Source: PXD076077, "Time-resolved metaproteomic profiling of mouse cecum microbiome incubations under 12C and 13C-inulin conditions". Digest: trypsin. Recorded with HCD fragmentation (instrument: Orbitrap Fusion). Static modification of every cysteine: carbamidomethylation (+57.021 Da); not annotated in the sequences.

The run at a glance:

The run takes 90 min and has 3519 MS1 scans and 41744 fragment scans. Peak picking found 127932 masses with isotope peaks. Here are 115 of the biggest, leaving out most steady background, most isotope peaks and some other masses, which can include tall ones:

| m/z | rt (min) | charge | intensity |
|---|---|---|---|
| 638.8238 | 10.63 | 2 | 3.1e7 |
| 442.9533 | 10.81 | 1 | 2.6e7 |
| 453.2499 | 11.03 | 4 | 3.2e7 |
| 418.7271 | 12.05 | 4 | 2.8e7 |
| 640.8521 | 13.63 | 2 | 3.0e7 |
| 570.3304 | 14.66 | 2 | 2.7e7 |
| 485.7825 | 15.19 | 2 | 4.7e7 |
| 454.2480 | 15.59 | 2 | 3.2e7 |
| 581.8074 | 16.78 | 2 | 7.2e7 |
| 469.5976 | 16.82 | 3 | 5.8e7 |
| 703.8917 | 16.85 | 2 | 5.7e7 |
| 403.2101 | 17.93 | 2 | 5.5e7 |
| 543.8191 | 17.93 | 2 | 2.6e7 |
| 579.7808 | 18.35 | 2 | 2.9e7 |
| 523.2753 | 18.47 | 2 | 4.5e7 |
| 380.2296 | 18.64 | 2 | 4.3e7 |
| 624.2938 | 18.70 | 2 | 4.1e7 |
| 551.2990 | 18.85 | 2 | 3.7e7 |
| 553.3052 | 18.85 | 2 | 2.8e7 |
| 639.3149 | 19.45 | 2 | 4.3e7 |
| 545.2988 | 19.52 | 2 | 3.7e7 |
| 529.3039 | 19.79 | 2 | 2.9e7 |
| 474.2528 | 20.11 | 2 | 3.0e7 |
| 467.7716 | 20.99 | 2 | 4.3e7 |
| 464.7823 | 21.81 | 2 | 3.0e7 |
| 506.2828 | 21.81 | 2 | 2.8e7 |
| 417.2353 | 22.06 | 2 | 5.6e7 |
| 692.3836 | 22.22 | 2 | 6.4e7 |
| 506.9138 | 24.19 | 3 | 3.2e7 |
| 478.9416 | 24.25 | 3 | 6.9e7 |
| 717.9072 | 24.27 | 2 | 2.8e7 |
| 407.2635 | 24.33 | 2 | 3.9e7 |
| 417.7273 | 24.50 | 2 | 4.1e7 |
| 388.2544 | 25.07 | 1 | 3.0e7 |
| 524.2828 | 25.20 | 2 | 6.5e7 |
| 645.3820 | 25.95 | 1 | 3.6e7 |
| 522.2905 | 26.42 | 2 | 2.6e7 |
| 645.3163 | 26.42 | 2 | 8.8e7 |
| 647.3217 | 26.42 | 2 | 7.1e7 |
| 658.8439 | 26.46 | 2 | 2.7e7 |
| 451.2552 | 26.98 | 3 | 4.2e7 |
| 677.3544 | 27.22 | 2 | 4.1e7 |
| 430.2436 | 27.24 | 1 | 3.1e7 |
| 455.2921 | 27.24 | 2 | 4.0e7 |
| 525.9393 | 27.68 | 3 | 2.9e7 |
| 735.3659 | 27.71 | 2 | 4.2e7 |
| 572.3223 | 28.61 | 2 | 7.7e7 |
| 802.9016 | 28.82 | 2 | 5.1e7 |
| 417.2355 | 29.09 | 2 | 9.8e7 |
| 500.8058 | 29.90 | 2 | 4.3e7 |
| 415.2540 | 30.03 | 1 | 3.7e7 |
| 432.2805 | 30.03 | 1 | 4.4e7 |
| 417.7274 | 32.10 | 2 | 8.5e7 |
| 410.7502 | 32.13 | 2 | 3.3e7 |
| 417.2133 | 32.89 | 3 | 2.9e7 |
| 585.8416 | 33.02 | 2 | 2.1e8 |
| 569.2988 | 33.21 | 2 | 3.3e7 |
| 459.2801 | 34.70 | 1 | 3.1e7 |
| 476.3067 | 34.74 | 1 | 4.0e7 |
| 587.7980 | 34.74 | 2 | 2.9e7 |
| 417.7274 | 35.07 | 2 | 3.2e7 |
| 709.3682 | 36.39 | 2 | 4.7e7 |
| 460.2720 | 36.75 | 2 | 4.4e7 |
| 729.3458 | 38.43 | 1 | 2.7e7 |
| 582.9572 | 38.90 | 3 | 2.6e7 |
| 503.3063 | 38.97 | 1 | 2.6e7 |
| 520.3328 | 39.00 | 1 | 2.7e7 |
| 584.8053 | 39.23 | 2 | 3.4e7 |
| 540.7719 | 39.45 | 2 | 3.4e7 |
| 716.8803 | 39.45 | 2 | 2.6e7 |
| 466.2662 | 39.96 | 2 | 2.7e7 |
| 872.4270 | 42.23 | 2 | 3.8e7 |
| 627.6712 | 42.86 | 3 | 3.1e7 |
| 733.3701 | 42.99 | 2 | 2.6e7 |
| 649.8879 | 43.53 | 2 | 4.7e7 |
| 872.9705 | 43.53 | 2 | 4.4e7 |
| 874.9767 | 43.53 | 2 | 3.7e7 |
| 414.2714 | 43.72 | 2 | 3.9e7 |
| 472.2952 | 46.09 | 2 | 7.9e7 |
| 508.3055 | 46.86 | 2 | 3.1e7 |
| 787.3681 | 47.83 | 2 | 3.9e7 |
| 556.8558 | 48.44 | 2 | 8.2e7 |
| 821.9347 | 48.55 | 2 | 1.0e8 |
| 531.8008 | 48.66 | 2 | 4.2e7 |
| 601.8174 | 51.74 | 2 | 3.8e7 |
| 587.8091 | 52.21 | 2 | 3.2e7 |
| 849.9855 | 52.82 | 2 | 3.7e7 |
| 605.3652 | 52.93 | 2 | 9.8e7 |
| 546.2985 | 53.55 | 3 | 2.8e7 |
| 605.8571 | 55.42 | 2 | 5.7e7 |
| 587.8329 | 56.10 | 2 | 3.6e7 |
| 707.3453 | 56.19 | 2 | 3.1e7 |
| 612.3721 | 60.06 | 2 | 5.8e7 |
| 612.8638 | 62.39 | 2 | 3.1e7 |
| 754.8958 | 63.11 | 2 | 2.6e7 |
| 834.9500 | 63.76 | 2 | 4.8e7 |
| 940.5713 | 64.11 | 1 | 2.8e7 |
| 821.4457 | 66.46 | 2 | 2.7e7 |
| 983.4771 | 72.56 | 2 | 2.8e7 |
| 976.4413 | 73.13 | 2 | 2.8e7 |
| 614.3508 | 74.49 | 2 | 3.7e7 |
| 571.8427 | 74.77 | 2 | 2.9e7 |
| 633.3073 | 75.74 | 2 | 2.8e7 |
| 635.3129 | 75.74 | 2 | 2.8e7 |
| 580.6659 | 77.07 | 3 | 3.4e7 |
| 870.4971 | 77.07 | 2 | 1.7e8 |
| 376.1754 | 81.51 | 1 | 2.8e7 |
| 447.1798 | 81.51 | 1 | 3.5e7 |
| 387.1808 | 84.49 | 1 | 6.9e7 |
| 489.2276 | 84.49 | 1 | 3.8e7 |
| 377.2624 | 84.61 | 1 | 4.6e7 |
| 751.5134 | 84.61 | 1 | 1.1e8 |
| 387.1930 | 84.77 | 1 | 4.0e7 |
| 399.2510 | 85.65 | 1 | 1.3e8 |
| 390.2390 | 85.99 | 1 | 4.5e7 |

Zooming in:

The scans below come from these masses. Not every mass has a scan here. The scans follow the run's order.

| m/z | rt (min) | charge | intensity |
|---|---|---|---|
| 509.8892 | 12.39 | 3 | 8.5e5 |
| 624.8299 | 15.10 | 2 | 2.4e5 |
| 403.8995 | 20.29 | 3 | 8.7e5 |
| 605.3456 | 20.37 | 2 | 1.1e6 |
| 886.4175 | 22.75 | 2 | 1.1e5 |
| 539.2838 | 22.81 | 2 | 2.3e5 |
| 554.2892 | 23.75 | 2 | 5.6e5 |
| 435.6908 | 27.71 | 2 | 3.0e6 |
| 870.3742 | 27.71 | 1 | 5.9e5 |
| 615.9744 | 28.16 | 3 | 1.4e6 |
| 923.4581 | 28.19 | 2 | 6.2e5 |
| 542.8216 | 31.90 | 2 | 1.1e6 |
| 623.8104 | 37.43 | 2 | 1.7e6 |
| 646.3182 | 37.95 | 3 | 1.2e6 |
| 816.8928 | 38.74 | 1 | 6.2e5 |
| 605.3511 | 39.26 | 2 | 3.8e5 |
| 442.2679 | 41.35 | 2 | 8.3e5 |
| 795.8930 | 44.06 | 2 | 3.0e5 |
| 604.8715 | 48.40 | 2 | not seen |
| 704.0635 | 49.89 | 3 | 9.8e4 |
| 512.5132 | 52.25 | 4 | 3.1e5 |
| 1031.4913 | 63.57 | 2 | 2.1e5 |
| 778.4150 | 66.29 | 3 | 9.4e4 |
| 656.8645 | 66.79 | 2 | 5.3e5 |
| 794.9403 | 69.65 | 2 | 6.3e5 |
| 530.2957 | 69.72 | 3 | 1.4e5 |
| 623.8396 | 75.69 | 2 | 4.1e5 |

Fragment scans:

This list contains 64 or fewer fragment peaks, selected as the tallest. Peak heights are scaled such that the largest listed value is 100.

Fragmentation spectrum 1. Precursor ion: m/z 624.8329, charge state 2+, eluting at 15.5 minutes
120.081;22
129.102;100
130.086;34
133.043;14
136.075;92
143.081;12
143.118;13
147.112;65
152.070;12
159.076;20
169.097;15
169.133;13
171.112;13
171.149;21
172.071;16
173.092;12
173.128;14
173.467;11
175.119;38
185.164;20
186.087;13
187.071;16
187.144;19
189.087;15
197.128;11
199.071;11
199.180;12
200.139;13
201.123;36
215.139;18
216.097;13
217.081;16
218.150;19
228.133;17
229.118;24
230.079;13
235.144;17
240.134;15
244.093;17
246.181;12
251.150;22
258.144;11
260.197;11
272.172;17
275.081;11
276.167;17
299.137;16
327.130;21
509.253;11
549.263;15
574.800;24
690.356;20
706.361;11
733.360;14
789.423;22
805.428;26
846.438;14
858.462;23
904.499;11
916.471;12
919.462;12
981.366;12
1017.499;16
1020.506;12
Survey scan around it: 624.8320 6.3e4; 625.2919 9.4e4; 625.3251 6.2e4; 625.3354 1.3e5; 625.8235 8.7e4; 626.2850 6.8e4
Fragment matches: 147.112 is y_1 +K; 246.181 is y_2 +V; 690.356 is y_6; 789.423 is y_7 +V; 189.087 is b_2 +ST; 129.102 is y_1-H2O; 130.086 is y_1-NH3; 136.075 is imm Y
Plausible peptides: {"STGTIVGHYSVK": "90%"}

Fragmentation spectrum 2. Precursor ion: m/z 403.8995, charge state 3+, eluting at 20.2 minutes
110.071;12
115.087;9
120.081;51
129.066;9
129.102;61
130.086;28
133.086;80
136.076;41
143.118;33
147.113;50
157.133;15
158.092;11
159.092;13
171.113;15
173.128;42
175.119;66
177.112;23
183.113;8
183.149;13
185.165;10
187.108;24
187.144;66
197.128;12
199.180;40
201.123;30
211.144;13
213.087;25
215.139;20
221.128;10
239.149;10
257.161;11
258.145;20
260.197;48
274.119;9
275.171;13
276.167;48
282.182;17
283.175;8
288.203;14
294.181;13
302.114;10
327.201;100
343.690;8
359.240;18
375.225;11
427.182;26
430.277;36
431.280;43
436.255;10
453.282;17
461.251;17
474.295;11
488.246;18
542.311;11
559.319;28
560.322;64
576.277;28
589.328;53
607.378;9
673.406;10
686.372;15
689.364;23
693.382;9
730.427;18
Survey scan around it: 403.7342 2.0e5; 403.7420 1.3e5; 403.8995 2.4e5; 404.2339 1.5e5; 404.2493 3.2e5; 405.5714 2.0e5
Fragment matches: 147.113 is y_1 +K; 260.197 is y_2 +L; 375.225 is y_3 +D; 474.295 is y_4 +V; 686.372 is y_6 +PD; 343.690 is y_6^2; 453.282 is b_4; 129.102 is y_1-H2O; 130.086 is y_1-NH3; 436.255 is b_4-NH3
Plausible peptides: {"NKPLAPDVDLK": "99%"}

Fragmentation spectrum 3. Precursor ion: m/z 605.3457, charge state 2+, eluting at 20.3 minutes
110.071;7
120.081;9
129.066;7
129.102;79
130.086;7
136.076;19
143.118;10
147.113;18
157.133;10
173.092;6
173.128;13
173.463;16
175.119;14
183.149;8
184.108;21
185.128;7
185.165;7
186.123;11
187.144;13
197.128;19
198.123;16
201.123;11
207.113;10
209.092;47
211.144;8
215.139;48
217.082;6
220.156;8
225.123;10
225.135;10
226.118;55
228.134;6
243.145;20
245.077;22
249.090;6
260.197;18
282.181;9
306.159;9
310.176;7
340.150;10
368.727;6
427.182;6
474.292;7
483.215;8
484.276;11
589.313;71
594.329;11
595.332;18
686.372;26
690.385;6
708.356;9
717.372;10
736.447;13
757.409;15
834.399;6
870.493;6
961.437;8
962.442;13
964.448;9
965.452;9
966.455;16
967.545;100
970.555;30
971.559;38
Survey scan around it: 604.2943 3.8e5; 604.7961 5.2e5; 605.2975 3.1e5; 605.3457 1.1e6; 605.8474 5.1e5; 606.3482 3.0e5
Same neutral mass as scan 2, at another charge and at about the same time. Shared peaks include that scan's y_1, y_2, y_4 and y_6.
Fragment matches: 147.113 is y_1 +K; 260.197 is y_2 +L; 474.292 is y_4 +VD; 686.372 is y_6 +PD; 757.409 is y_7 +A; 870.493 is y_8 +L; 967.545 is y_9 +P; 484.276 is y_9^2; 243.145 is b_2 +NK; 129.102 is y_1-H2O; 130.086 is y_1-NH3; 225.135 is b_2-H2O; 226.118 is b_2-NH3; 282.181 is internal PLA; 427.182 is internal PDVD
Plausible peptides: {"NKPLAPDVDLK": "99%"}

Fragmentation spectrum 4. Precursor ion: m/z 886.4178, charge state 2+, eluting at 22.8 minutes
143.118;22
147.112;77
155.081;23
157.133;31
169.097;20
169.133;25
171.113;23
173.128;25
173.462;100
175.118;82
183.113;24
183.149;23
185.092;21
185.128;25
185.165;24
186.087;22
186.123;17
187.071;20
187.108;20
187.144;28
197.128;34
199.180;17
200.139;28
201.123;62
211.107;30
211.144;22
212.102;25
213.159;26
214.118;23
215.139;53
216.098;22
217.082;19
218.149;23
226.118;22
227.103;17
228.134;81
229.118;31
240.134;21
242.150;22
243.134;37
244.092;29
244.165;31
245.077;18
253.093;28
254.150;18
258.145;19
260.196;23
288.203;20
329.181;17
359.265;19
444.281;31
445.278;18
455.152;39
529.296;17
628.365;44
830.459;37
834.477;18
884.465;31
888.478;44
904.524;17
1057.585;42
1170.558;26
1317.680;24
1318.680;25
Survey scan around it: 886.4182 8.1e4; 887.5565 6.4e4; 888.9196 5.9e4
Fragment matches: -
Plausible peptides: none found

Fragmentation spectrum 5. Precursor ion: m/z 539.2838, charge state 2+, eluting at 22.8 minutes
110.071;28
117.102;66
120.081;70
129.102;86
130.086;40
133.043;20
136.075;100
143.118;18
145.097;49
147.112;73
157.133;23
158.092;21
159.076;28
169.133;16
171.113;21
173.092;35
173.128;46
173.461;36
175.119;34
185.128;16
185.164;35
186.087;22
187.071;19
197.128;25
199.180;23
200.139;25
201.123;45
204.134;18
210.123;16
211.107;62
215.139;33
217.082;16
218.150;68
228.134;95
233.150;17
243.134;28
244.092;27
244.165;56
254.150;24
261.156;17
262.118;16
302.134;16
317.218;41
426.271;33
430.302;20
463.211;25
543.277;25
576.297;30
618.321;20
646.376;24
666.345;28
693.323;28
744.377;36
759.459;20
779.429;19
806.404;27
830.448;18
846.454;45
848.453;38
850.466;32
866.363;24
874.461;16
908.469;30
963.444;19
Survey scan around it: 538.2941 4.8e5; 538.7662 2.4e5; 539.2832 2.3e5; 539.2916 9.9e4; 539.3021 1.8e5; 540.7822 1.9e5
Fragment matches: 147.112 is y_1 +K; 646.376 is y_6; 759.459 is y_7 +L; 159.076 is b_2 +TG; 129.102 is y_1-H2O; 130.086 is y_1-NH3; 133.043 is imm C(cam)
Plausible peptides: {"TGCLIEASVK": "75%"}

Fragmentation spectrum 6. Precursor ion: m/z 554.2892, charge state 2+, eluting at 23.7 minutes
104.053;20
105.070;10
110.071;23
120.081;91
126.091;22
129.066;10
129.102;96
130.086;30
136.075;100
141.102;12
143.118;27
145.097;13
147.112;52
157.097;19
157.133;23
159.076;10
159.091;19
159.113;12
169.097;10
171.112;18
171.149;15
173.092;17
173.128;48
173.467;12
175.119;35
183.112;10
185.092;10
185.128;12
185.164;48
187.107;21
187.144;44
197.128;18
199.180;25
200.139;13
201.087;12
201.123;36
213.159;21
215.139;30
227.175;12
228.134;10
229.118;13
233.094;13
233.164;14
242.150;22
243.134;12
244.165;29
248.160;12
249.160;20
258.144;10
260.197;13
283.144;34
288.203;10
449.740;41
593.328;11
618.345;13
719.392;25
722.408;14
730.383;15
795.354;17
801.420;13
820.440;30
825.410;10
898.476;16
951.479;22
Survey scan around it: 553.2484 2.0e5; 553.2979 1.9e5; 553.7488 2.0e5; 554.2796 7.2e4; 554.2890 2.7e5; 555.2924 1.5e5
Fragment matches: 147.112 is y_1 +K; 248.160 is y_2 +T; 618.345 is y_6; 719.392 is y_7 +T; 820.440 is y_8 +T; 951.479 is y_9 +M; 157.097 is b_2 +GV; 130.086 is y_1-NH3; 129.102 is a_2; 104.053 is imm M
Plausible peptides: {"GVMTTAEGITK": "99%"}

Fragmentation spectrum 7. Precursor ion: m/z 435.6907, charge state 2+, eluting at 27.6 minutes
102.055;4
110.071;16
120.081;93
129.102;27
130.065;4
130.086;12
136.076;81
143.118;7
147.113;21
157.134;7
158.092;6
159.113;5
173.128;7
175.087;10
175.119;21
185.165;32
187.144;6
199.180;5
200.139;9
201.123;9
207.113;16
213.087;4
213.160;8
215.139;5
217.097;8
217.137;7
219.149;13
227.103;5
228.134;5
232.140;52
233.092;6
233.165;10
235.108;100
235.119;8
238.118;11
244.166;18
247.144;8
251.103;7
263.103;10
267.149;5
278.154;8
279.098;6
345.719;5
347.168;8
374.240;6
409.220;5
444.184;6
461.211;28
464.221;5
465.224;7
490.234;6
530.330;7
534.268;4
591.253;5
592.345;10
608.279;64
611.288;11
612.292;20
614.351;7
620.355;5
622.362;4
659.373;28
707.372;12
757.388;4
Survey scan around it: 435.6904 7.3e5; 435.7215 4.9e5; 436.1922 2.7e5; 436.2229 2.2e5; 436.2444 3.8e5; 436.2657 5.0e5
Fragment matches: 175.119 is y_1 +R; 232.140 is y_2 +G; 347.168 is y_3 +D; 461.211 is y_4 +N; 608.279 is y_5 +F; 263.103 is b_2 +DF; 158.092 is y_1-NH3; 444.184 is y_4-NH3; 591.253 is y_5-NH3; 235.108 is a_2; 120.081 is imm F
Plausible peptides: {"DFFNDGR": "85%"}

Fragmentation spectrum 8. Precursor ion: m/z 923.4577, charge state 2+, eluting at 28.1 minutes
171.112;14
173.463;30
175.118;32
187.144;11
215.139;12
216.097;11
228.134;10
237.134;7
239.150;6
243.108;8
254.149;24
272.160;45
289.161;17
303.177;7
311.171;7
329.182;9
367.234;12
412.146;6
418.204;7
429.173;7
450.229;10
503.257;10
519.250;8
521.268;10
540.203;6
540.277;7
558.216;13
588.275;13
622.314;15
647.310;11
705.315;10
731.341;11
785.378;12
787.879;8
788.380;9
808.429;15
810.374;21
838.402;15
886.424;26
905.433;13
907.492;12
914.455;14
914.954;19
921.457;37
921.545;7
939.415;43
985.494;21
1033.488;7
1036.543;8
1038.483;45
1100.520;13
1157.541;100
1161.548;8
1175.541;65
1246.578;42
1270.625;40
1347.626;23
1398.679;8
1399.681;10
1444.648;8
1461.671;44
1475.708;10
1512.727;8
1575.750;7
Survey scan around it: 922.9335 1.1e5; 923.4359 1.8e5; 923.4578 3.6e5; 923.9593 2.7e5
Fragment matches: 175.118 is y_1 +R; 289.161 is y_2 +N; 418.204 is y_3 +E; 519.250 is y_4 +T; 647.310 is y_5 +Q; 810.374 is y_6 +Y; 939.415 is y_7 +E; 1038.483 is y_8 +V; 1175.541 is y_9 +H; 588.275 is y_9^2; 1246.578 is y_10 +A; 1347.626 is y_11 +T; 1461.671 is y_12 +N; 731.341 is y_12^2; 787.879 is y_13^2 +I; 838.402 is y_14^2 +T; 171.112 is b_2 +GI; 272.160 is b_3 +T; 808.429 is b_8; 907.492 is b_9 +V; 1036.543 is b_10 +E; 1157.541 is y_9-H2O; 1444.648 is y_12-NH3; 886.424 is y_15-NH3^2; 254.149 is b_3-H2O; 367.234 is b_4-H2O; 914.455 is parent-H2O^2; 187.144 is internal IT-CO; 215.139 is internal IT; 216.097 is internal NT; 228.134 is internal IN; 237.134 is internal HV; 311.171 is internal TIN-H2O; 329.182 is internal TIN; 788.380 is y_13^2 13C; 914.954 is parent-H2O^2 13C
Plausible peptides: {"GITINTAHVEYQTENR": "99%"}

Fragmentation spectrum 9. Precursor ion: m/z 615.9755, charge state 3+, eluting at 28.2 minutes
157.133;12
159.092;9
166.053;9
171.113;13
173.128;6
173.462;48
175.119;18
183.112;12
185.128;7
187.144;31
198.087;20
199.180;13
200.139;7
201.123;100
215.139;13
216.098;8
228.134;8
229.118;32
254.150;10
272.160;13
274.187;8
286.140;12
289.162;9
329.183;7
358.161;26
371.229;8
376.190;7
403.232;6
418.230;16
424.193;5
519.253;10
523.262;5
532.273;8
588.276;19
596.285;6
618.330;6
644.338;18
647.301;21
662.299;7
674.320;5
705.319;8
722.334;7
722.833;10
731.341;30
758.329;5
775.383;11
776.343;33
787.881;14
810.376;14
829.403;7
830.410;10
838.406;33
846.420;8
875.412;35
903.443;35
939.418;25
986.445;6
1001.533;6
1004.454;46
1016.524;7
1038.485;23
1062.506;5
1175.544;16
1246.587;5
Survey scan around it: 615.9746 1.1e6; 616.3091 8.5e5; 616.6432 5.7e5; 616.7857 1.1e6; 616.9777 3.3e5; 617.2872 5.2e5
The same neutral mass as scan 8, in a different charge state and at about the same time. Recurring here: scan 8's y_7, y_8, y_9, y_9^2, y_10, y_12^2, y_13^2 and y_14^2.
Fragment matches: 175.119 is y_1 +R; 289.162 is y_2 +N; 519.253 is y_4 +TE; 810.376 is y_6 +YQ; 939.418 is y_7 +E; 1038.485 is y_8 +V; 1175.544 is y_9 +H; 588.276 is y_9^2; 1246.587 is y_10 +A; 674.320 is y_11^2 +T; 731.341 is y_12^2 +N; 787.881 is y_13^2 +I; 838.406 is y_14^2 +T; 171.113 is b_2 +GI; 272.160 is b_3 +T; 722.334 is y_12-H2O^2; 722.833 is y_12-NH3^2; 829.403 is y_14-H2O^2; 254.150 is b_3-H2O; 329.183 is internal TIN; 424.193 is internal NTAH
Plausible peptides: {"GITINTAHVEYQTENR": "99%"}

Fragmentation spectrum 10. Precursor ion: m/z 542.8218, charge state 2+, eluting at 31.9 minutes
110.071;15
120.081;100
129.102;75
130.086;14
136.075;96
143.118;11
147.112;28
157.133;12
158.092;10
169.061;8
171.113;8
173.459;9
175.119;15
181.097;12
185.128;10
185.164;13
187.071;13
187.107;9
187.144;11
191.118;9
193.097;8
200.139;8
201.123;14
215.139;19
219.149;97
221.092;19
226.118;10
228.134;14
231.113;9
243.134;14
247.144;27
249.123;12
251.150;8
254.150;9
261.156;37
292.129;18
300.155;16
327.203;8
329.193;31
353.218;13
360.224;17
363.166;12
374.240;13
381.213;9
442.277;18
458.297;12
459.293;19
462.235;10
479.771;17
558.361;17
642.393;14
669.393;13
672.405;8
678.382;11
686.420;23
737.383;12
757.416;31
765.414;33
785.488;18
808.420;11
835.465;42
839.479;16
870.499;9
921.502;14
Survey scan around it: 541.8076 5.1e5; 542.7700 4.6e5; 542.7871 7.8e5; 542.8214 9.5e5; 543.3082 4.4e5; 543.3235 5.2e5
Fragment matches: 147.112 is y_1 +K; 261.156 is y_2 +N; 360.224 is y_3 +V; 459.293 is y_4 +V; 558.361 is y_5 +V; 686.420 is y_6 +Q; 785.488 is y_7 +V; 187.071 is b_2 +EG; 300.155 is b_3 +I; 129.102 is y_1-H2O; 130.086 is y_1-NH3; 669.393 is y_6-NH3; 169.061 is b_2-H2O; 381.213 is b_4-H2O; 921.502 is b_9-NH3
Plausible peptides: {"EGIVQVVVNK": "99%"}

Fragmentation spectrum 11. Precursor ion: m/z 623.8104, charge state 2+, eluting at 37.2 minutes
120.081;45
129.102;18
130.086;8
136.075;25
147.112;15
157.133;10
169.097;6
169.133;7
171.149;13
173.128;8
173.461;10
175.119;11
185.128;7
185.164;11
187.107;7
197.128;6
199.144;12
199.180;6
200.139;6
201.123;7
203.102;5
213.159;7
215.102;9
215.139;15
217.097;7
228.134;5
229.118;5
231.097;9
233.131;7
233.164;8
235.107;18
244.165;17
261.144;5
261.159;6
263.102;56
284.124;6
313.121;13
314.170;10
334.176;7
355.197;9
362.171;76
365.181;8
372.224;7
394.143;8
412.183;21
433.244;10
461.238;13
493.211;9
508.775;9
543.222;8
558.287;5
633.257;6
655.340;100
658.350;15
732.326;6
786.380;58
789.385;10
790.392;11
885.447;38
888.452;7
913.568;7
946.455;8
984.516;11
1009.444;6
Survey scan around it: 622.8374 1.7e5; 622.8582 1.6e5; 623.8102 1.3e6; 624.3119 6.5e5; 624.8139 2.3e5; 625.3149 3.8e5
Fragment matches: 147.112 is y_1 +K; 244.165 is y_2 +P; 372.224 is y_3 +Q; 558.287 is y_5 +AD; 655.340 is y_6 +P; 786.380 is y_7 +M; 885.447 is y_8 +V; 984.516 is y_9 +V; 263.102 is b_2 +FD; 362.171 is b_3 +V; 461.238 is b_4 +V; 129.102 is y_1-H2O; 130.086 is y_1-NH3; 355.197 is y_3-NH3; 235.107 is a_2; 334.176 is a_3; 433.244 is a_4; 169.097 is internal PA; 171.149 is internal VV-CO; 187.107 is internal DV-CO; 199.144 is internal VV; 215.102 is internal DV; 284.124 is internal PAD; 314.170 is internal DVV; 412.183 is internal PADQ; 120.081 is imm F
Plausible peptides: {"FDVVMPADQPK": "99%"}

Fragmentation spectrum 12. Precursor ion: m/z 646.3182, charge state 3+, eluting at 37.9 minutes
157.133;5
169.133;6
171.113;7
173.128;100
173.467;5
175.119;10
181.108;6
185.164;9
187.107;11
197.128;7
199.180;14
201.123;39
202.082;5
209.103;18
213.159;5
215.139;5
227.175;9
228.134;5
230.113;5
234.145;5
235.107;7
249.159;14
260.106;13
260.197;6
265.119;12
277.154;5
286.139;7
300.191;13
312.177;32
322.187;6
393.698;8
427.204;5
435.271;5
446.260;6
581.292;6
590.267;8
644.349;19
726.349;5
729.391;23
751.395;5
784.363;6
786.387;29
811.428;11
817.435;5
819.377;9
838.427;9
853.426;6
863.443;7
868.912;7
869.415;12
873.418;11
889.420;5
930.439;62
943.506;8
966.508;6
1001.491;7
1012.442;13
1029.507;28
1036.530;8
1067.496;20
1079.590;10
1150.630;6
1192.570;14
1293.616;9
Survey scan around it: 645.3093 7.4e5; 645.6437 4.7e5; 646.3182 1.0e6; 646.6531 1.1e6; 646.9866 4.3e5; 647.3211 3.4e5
Fragment matches: -
Plausible peptides: no confident match

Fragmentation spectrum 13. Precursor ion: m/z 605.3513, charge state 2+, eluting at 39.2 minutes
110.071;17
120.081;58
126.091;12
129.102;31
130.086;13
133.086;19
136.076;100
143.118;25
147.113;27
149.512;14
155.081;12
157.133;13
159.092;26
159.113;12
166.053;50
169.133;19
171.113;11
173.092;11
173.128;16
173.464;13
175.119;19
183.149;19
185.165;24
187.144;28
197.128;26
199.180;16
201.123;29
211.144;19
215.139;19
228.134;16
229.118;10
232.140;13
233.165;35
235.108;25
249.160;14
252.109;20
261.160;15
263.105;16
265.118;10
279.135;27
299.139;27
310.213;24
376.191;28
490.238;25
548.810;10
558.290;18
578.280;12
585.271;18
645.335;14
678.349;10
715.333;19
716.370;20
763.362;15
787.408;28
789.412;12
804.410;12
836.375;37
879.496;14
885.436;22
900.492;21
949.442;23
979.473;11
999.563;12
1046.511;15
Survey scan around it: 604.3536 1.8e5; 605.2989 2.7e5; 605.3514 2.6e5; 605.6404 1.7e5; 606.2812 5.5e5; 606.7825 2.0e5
Fragment matches: 175.119 is y_1 +R; 232.140 is y_2 +G; 645.335 is y_7; 716.370 is y_8 +A; 787.408 is y_9 +A; 900.492 is y_10 +I; 999.563 is y_11 +V; 548.810 is y_12^2 +P; 211.144 is b_2 +IP; 310.213 is b_3 +V; 183.149 is a_2
Plausible peptides: {"IPVIAAGGIADGR": "85%"}

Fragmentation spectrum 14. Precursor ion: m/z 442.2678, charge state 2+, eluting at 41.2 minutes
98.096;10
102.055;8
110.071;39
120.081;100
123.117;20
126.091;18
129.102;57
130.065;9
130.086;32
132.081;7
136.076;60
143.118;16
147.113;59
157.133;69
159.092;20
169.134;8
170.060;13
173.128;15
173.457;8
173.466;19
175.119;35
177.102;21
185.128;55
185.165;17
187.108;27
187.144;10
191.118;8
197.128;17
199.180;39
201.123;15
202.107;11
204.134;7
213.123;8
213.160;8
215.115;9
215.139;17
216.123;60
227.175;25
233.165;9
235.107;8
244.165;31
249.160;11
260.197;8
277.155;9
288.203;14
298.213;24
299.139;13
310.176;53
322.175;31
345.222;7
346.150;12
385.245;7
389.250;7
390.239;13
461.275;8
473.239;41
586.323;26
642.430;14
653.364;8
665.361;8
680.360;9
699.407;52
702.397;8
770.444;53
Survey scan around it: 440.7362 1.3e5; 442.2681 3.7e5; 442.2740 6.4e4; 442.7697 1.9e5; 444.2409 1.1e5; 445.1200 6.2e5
Fragment matches: 147.113 is y_1 +K; 310.176 is y_2 +Y; 473.239 is y_3 +Y; 586.323 is y_4 +L; 699.407 is y_5 +L; 770.444 is y_6 +A; 185.128 is b_2 +IA; 298.213 is b_3 +L; 129.102 is y_1-H2O; 130.086 is y_1-NH3; 157.133 is a_2; 390.239 is internal LLY; 461.275 is internal ALLY; 136.076 is imm Y
Plausible peptides: {"IALLYYK": "90%"}

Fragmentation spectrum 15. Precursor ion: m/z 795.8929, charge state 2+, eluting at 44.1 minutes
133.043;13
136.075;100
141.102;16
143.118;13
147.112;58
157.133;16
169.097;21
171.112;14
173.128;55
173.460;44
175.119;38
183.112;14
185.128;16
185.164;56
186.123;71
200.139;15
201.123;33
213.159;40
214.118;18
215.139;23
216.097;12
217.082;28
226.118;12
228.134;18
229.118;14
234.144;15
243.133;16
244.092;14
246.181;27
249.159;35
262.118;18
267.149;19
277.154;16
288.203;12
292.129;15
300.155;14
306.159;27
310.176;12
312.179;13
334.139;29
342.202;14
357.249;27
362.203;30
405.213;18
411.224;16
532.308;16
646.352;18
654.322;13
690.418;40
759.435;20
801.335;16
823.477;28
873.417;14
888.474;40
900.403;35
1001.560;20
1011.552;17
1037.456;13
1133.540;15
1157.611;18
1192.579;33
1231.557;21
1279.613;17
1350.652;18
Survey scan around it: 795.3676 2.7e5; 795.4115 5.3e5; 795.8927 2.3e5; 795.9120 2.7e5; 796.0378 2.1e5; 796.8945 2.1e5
Fragment matches: 147.112 is y_1 +K; 234.144 is y_2 +S; 362.203 is y_4 +GA; 532.308 is y_6 +GI; 646.352 is y_7 +N; 759.435 is y_8 +L; 888.474 is y_9 +E; 1001.560 is y_10 +I; 201.123 is b_2 +SL; 183.112 is b_2-H2O; 173.128 is a_2; 216.097 is internal GAS; 228.134 is internal GIG; 133.043 is imm C(cam)
Plausible peptides: {"SLDNCIELNGIGASK": "99%"}

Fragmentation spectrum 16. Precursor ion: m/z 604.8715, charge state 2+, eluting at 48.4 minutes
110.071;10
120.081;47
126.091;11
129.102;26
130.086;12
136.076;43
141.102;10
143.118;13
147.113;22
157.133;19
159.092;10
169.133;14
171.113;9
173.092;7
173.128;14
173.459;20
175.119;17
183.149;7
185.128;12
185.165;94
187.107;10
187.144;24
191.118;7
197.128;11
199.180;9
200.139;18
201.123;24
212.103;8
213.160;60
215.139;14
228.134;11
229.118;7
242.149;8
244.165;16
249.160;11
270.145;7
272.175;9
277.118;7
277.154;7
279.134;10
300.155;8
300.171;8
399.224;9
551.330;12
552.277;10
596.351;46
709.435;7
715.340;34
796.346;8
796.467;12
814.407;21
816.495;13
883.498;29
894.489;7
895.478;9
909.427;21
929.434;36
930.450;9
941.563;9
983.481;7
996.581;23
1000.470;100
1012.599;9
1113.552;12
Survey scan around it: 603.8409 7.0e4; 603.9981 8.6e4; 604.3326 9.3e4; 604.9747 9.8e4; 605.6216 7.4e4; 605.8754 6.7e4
Fragment matches: 175.119 is y_1 +R; 272.175 is y_2 +P; 596.351 is y_6; 709.435 is y_7 +L; 796.467 is y_8 +S; 883.498 is y_9 +S; 996.581 is y_10 +L; 213.160 is b_2 +VL; 185.165 is a_2; 228.134 is internal GVA
Plausible peptides: {"VLLSSLPGVAPR": "99%"}

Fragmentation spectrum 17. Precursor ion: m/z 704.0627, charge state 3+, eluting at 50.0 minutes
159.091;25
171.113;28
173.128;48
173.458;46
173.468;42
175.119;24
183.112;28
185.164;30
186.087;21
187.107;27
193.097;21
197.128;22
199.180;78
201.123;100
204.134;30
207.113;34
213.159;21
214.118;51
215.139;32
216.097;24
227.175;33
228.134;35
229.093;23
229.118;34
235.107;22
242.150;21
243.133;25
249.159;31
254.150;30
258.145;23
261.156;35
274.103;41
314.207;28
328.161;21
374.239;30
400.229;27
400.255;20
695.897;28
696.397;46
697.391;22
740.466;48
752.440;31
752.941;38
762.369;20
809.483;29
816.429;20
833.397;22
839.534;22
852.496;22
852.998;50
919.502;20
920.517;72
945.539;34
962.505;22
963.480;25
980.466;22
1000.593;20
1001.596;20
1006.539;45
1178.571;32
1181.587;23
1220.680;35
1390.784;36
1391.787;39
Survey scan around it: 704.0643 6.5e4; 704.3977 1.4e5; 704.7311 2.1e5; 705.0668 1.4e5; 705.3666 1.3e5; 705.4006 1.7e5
Fragment matches: 261.156 is y_2 +NK; 374.239 is y_3 +I; 740.466 is y_7; 839.534 is y_8 +V; 229.118 is b_2 +EV; 752.440 is y_14-NH3^2; 201.123 is a_2; 697.391 is parent-NH3^3; 752.941 is y_14-NH3^2 13C
Plausible peptides: {"EVKDDKPDVLEVGPLVINK picked at isotope +3": "60%"}

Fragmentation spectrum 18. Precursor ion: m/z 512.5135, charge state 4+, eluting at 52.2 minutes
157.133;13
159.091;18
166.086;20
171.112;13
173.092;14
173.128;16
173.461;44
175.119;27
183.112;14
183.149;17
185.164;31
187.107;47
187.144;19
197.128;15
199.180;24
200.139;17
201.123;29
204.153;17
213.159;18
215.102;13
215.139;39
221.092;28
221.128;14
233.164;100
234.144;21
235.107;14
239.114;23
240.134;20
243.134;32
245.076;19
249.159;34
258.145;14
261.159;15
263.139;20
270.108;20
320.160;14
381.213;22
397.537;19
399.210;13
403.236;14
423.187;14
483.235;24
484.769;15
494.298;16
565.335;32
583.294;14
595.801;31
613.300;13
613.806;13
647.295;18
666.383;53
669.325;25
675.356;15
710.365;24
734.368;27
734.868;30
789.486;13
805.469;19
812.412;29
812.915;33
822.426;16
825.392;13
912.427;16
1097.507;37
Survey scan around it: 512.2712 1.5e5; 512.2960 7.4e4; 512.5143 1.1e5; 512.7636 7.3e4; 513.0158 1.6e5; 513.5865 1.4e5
Fragment matches: 1097.507 is y_8; 613.300 is y_9^2 +K; 734.368 is y_11^2 +LE; 812.412 is y_13^2 +GV; 261.159 is b_2 +FI; 822.426 is b_7; 258.145 is y_2-H2O; 233.164 is a_2; 613.806 is y_9^2 13C; 734.868 is y_11^2 13C; 812.915 is y_13^2 13C
Plausible peptides: {"FIYGVLEKPFHNYYEK": "90%"}

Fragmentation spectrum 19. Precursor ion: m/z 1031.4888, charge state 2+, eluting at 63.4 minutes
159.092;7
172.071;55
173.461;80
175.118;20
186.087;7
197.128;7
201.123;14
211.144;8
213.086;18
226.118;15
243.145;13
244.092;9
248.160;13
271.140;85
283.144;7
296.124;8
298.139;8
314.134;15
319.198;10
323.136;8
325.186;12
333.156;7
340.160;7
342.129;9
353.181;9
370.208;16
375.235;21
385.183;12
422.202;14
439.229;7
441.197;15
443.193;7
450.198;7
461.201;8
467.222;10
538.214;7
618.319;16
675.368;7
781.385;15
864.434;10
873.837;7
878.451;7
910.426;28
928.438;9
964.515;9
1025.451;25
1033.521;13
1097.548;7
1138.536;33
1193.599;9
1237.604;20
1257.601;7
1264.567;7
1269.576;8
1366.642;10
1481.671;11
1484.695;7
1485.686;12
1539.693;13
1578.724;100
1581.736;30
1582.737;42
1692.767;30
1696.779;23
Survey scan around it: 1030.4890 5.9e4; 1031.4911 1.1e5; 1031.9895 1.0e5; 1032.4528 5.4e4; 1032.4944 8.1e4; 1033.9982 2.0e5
Fragment matches: 175.118 is y_1 +R; 375.235 is y_3 +SL; 618.319 is y_6 +GAD; 781.385 is y_7 +Y; 910.426 is y_8 +E; 1025.451 is y_9 +D; 1138.536 is y_10 +I; 1237.604 is y_11 +V; 1366.642 is y_12 +E; 1481.671 is y_13 +D; 1578.724 is y_14 +P; 1692.767 is y_15 +N; 172.071 is b_2 +GN; 271.140 is b_3 +V; 370.208 is b_4 +V; 353.181 is b_4-NH3; 467.222 is b_5-NH3; 1264.567 is b_12-NH3; 243.145 is a_3; 201.123 is internal SL; 213.086 is internal PD; 244.092 is internal GAD; 342.129 is internal PDE; 441.197 is internal PDEV
Plausible peptides: {"GNVVNPDEVIDEYGADSLR": "99%"}

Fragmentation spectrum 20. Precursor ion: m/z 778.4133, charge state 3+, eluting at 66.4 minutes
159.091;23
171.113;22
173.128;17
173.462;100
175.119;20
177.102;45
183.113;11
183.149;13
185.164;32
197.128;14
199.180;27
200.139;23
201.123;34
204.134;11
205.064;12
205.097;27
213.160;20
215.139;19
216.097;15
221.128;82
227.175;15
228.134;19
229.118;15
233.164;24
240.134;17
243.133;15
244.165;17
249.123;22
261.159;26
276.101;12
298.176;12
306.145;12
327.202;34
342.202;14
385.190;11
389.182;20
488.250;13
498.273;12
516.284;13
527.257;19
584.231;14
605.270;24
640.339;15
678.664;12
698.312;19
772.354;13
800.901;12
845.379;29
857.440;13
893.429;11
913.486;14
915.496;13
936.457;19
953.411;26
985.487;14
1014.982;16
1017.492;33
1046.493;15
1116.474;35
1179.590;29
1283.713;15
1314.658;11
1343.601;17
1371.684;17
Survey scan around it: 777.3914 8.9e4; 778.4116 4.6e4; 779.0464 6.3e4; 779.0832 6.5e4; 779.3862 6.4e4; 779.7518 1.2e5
Fragment matches: 261.159 is y_2 +NK; 527.257 is y_4 +HE; 640.339 is y_5 +I; 1314.658 is y_13; 1371.684 is y_14 +G; 913.486 is y_18^2; 249.123 is b_2 +TF; 306.145 is b_3 +G; 389.182 is b_4-H2O; 488.250 is b_5-H2O; 221.128 is a_2
Plausible peptides: {"TFGTVLLDLGGGSTTATVIHENK picked at isotope +2": "90%"}

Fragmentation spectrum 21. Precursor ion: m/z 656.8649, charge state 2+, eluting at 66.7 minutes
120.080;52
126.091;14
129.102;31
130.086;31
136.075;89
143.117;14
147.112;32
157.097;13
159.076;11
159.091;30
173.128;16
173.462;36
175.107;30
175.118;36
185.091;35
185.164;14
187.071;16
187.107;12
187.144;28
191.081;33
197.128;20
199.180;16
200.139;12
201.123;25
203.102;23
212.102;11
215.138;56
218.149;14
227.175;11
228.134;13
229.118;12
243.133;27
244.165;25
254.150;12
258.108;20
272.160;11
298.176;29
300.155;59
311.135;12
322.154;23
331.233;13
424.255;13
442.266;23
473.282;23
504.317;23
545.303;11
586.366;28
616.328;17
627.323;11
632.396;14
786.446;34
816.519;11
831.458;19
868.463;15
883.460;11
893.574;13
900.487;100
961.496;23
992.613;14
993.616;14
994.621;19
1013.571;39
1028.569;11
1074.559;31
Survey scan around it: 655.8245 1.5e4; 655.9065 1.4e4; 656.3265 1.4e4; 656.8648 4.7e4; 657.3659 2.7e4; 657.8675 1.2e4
Fragment matches: 175.118 is y_1 +R; 473.282 is y_4 +NIA; 586.366 is y_5 +L; 786.446 is y_7 +EA; 900.487 is y_8 +N; 1013.571 is y_9 +L; 187.071 is b_2 +AD; 300.155 is b_3 +I; 883.460 is y_8-NH3; 159.076 is a_2; 272.160 is a_3
Plausible peptides: {"ADILNEALNIAR": "99%"}

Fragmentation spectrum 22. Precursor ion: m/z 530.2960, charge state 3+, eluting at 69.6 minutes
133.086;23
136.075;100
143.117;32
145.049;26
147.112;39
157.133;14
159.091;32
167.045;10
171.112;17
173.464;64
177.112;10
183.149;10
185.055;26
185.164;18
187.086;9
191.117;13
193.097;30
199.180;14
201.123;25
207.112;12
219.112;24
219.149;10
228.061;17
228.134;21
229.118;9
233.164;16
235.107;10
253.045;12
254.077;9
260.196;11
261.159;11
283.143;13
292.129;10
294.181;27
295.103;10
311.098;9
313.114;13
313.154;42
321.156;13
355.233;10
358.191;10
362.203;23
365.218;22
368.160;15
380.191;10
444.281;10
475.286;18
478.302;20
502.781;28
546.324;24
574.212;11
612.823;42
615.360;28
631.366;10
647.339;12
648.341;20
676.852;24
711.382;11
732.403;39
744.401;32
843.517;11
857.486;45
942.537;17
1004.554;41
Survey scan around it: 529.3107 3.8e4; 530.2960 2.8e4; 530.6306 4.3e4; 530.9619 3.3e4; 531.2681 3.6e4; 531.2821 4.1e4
Fragment matches: 147.112 is y_1 +K; 362.203 is y_4 +GTG; 475.286 is y_5 +I; 546.324 is y_6 +A; 732.403 is y_7 +W; 942.537 is y_9 +PI; 171.112 is b_2 +AV; 355.233 is b_4 +IA; 647.339 is b_6 +YE; 358.191 is y_7-NH3^2; 143.117 is a_2; 136.075 is imm Y; 159.091 is imm W
Plausible peptides: {"AVIAYEPIWAIGTGK": "99%"}

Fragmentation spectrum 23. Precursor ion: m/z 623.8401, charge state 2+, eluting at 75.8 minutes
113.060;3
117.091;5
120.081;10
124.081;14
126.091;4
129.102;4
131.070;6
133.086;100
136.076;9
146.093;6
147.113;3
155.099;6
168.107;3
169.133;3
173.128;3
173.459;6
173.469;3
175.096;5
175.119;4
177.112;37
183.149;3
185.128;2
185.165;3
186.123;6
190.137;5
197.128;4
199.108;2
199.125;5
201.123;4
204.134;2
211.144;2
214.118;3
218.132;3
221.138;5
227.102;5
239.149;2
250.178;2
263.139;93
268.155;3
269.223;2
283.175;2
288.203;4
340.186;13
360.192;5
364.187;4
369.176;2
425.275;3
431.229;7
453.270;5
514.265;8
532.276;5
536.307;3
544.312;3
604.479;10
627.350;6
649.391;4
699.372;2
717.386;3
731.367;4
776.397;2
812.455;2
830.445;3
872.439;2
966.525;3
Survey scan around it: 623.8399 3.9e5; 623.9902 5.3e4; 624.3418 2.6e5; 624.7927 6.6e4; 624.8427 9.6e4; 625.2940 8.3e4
Fragment matches: 263.139 is y_2 +PF; 364.187 is y_3 +T; 211.144 is b_2 +IP; 340.186 is b_3 +E; 453.270 is b_4 +I; 649.391 is b_6 +PV; 812.455 is b_7 +Y; 776.397 is y_7-H2O; 966.525 is b_9-H2O; 183.149 is a_2; 425.275 is a_4; 360.192 is internal PVY; 431.229 is internal PVYA; 532.276 is internal PVYAT; 536.307 is internal PEIPV; 699.372 is internal PEIPVY; 120.081 is imm F; 136.076 is imm Y
Plausible peptides: {"IPEIPVYATPF": "99%"}

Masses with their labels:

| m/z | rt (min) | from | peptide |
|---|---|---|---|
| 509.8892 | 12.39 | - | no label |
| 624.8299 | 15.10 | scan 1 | STGTIVGHYSVK |
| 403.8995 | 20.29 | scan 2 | NKPLAPDVDLK |
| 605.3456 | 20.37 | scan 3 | NKPLAPDVDLK |
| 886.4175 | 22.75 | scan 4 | no label |
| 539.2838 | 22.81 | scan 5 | TGCLIEASVK (uncertain) |
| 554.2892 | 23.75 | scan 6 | GVMTTAEGITK |
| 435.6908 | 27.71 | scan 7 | DFFNDGR |
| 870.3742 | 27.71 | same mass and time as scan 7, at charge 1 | DFFNDGR |
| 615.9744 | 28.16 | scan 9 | GITINTAHVEYQTENR |
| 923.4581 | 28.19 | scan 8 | GITINTAHVEYQTENR |
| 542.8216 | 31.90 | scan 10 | EGIVQVVVNK |
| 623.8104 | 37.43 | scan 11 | FDVVMPADQPK |
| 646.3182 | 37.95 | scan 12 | no label |
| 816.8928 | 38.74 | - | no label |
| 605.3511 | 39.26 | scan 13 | IPVIAAGGIADGR |
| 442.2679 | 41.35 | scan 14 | IALLYYK |
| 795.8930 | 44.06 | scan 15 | SLDNCIELNGIGASK |
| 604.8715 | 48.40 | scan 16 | VLLSSLPGVAPR |
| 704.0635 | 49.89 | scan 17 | EVKDDKPDVLEVGPLVINK picked at isotope +3 (uncertain) |
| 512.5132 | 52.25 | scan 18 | FIYGVLEKPFHNYYEK |
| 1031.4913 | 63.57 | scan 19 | GNVVNPDEVIDEYGADSLR |
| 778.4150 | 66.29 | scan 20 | TFGTVLLDLGGGSTTATVIHENK picked at isotope +2 |
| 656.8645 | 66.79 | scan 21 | ADILNEALNIAR |
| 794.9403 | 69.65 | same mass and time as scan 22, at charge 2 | AVIAYEPIWAIGTGK |
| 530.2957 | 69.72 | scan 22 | AVIAYEPIWAIGTGK |
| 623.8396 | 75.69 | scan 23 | IPEIPVYATPF |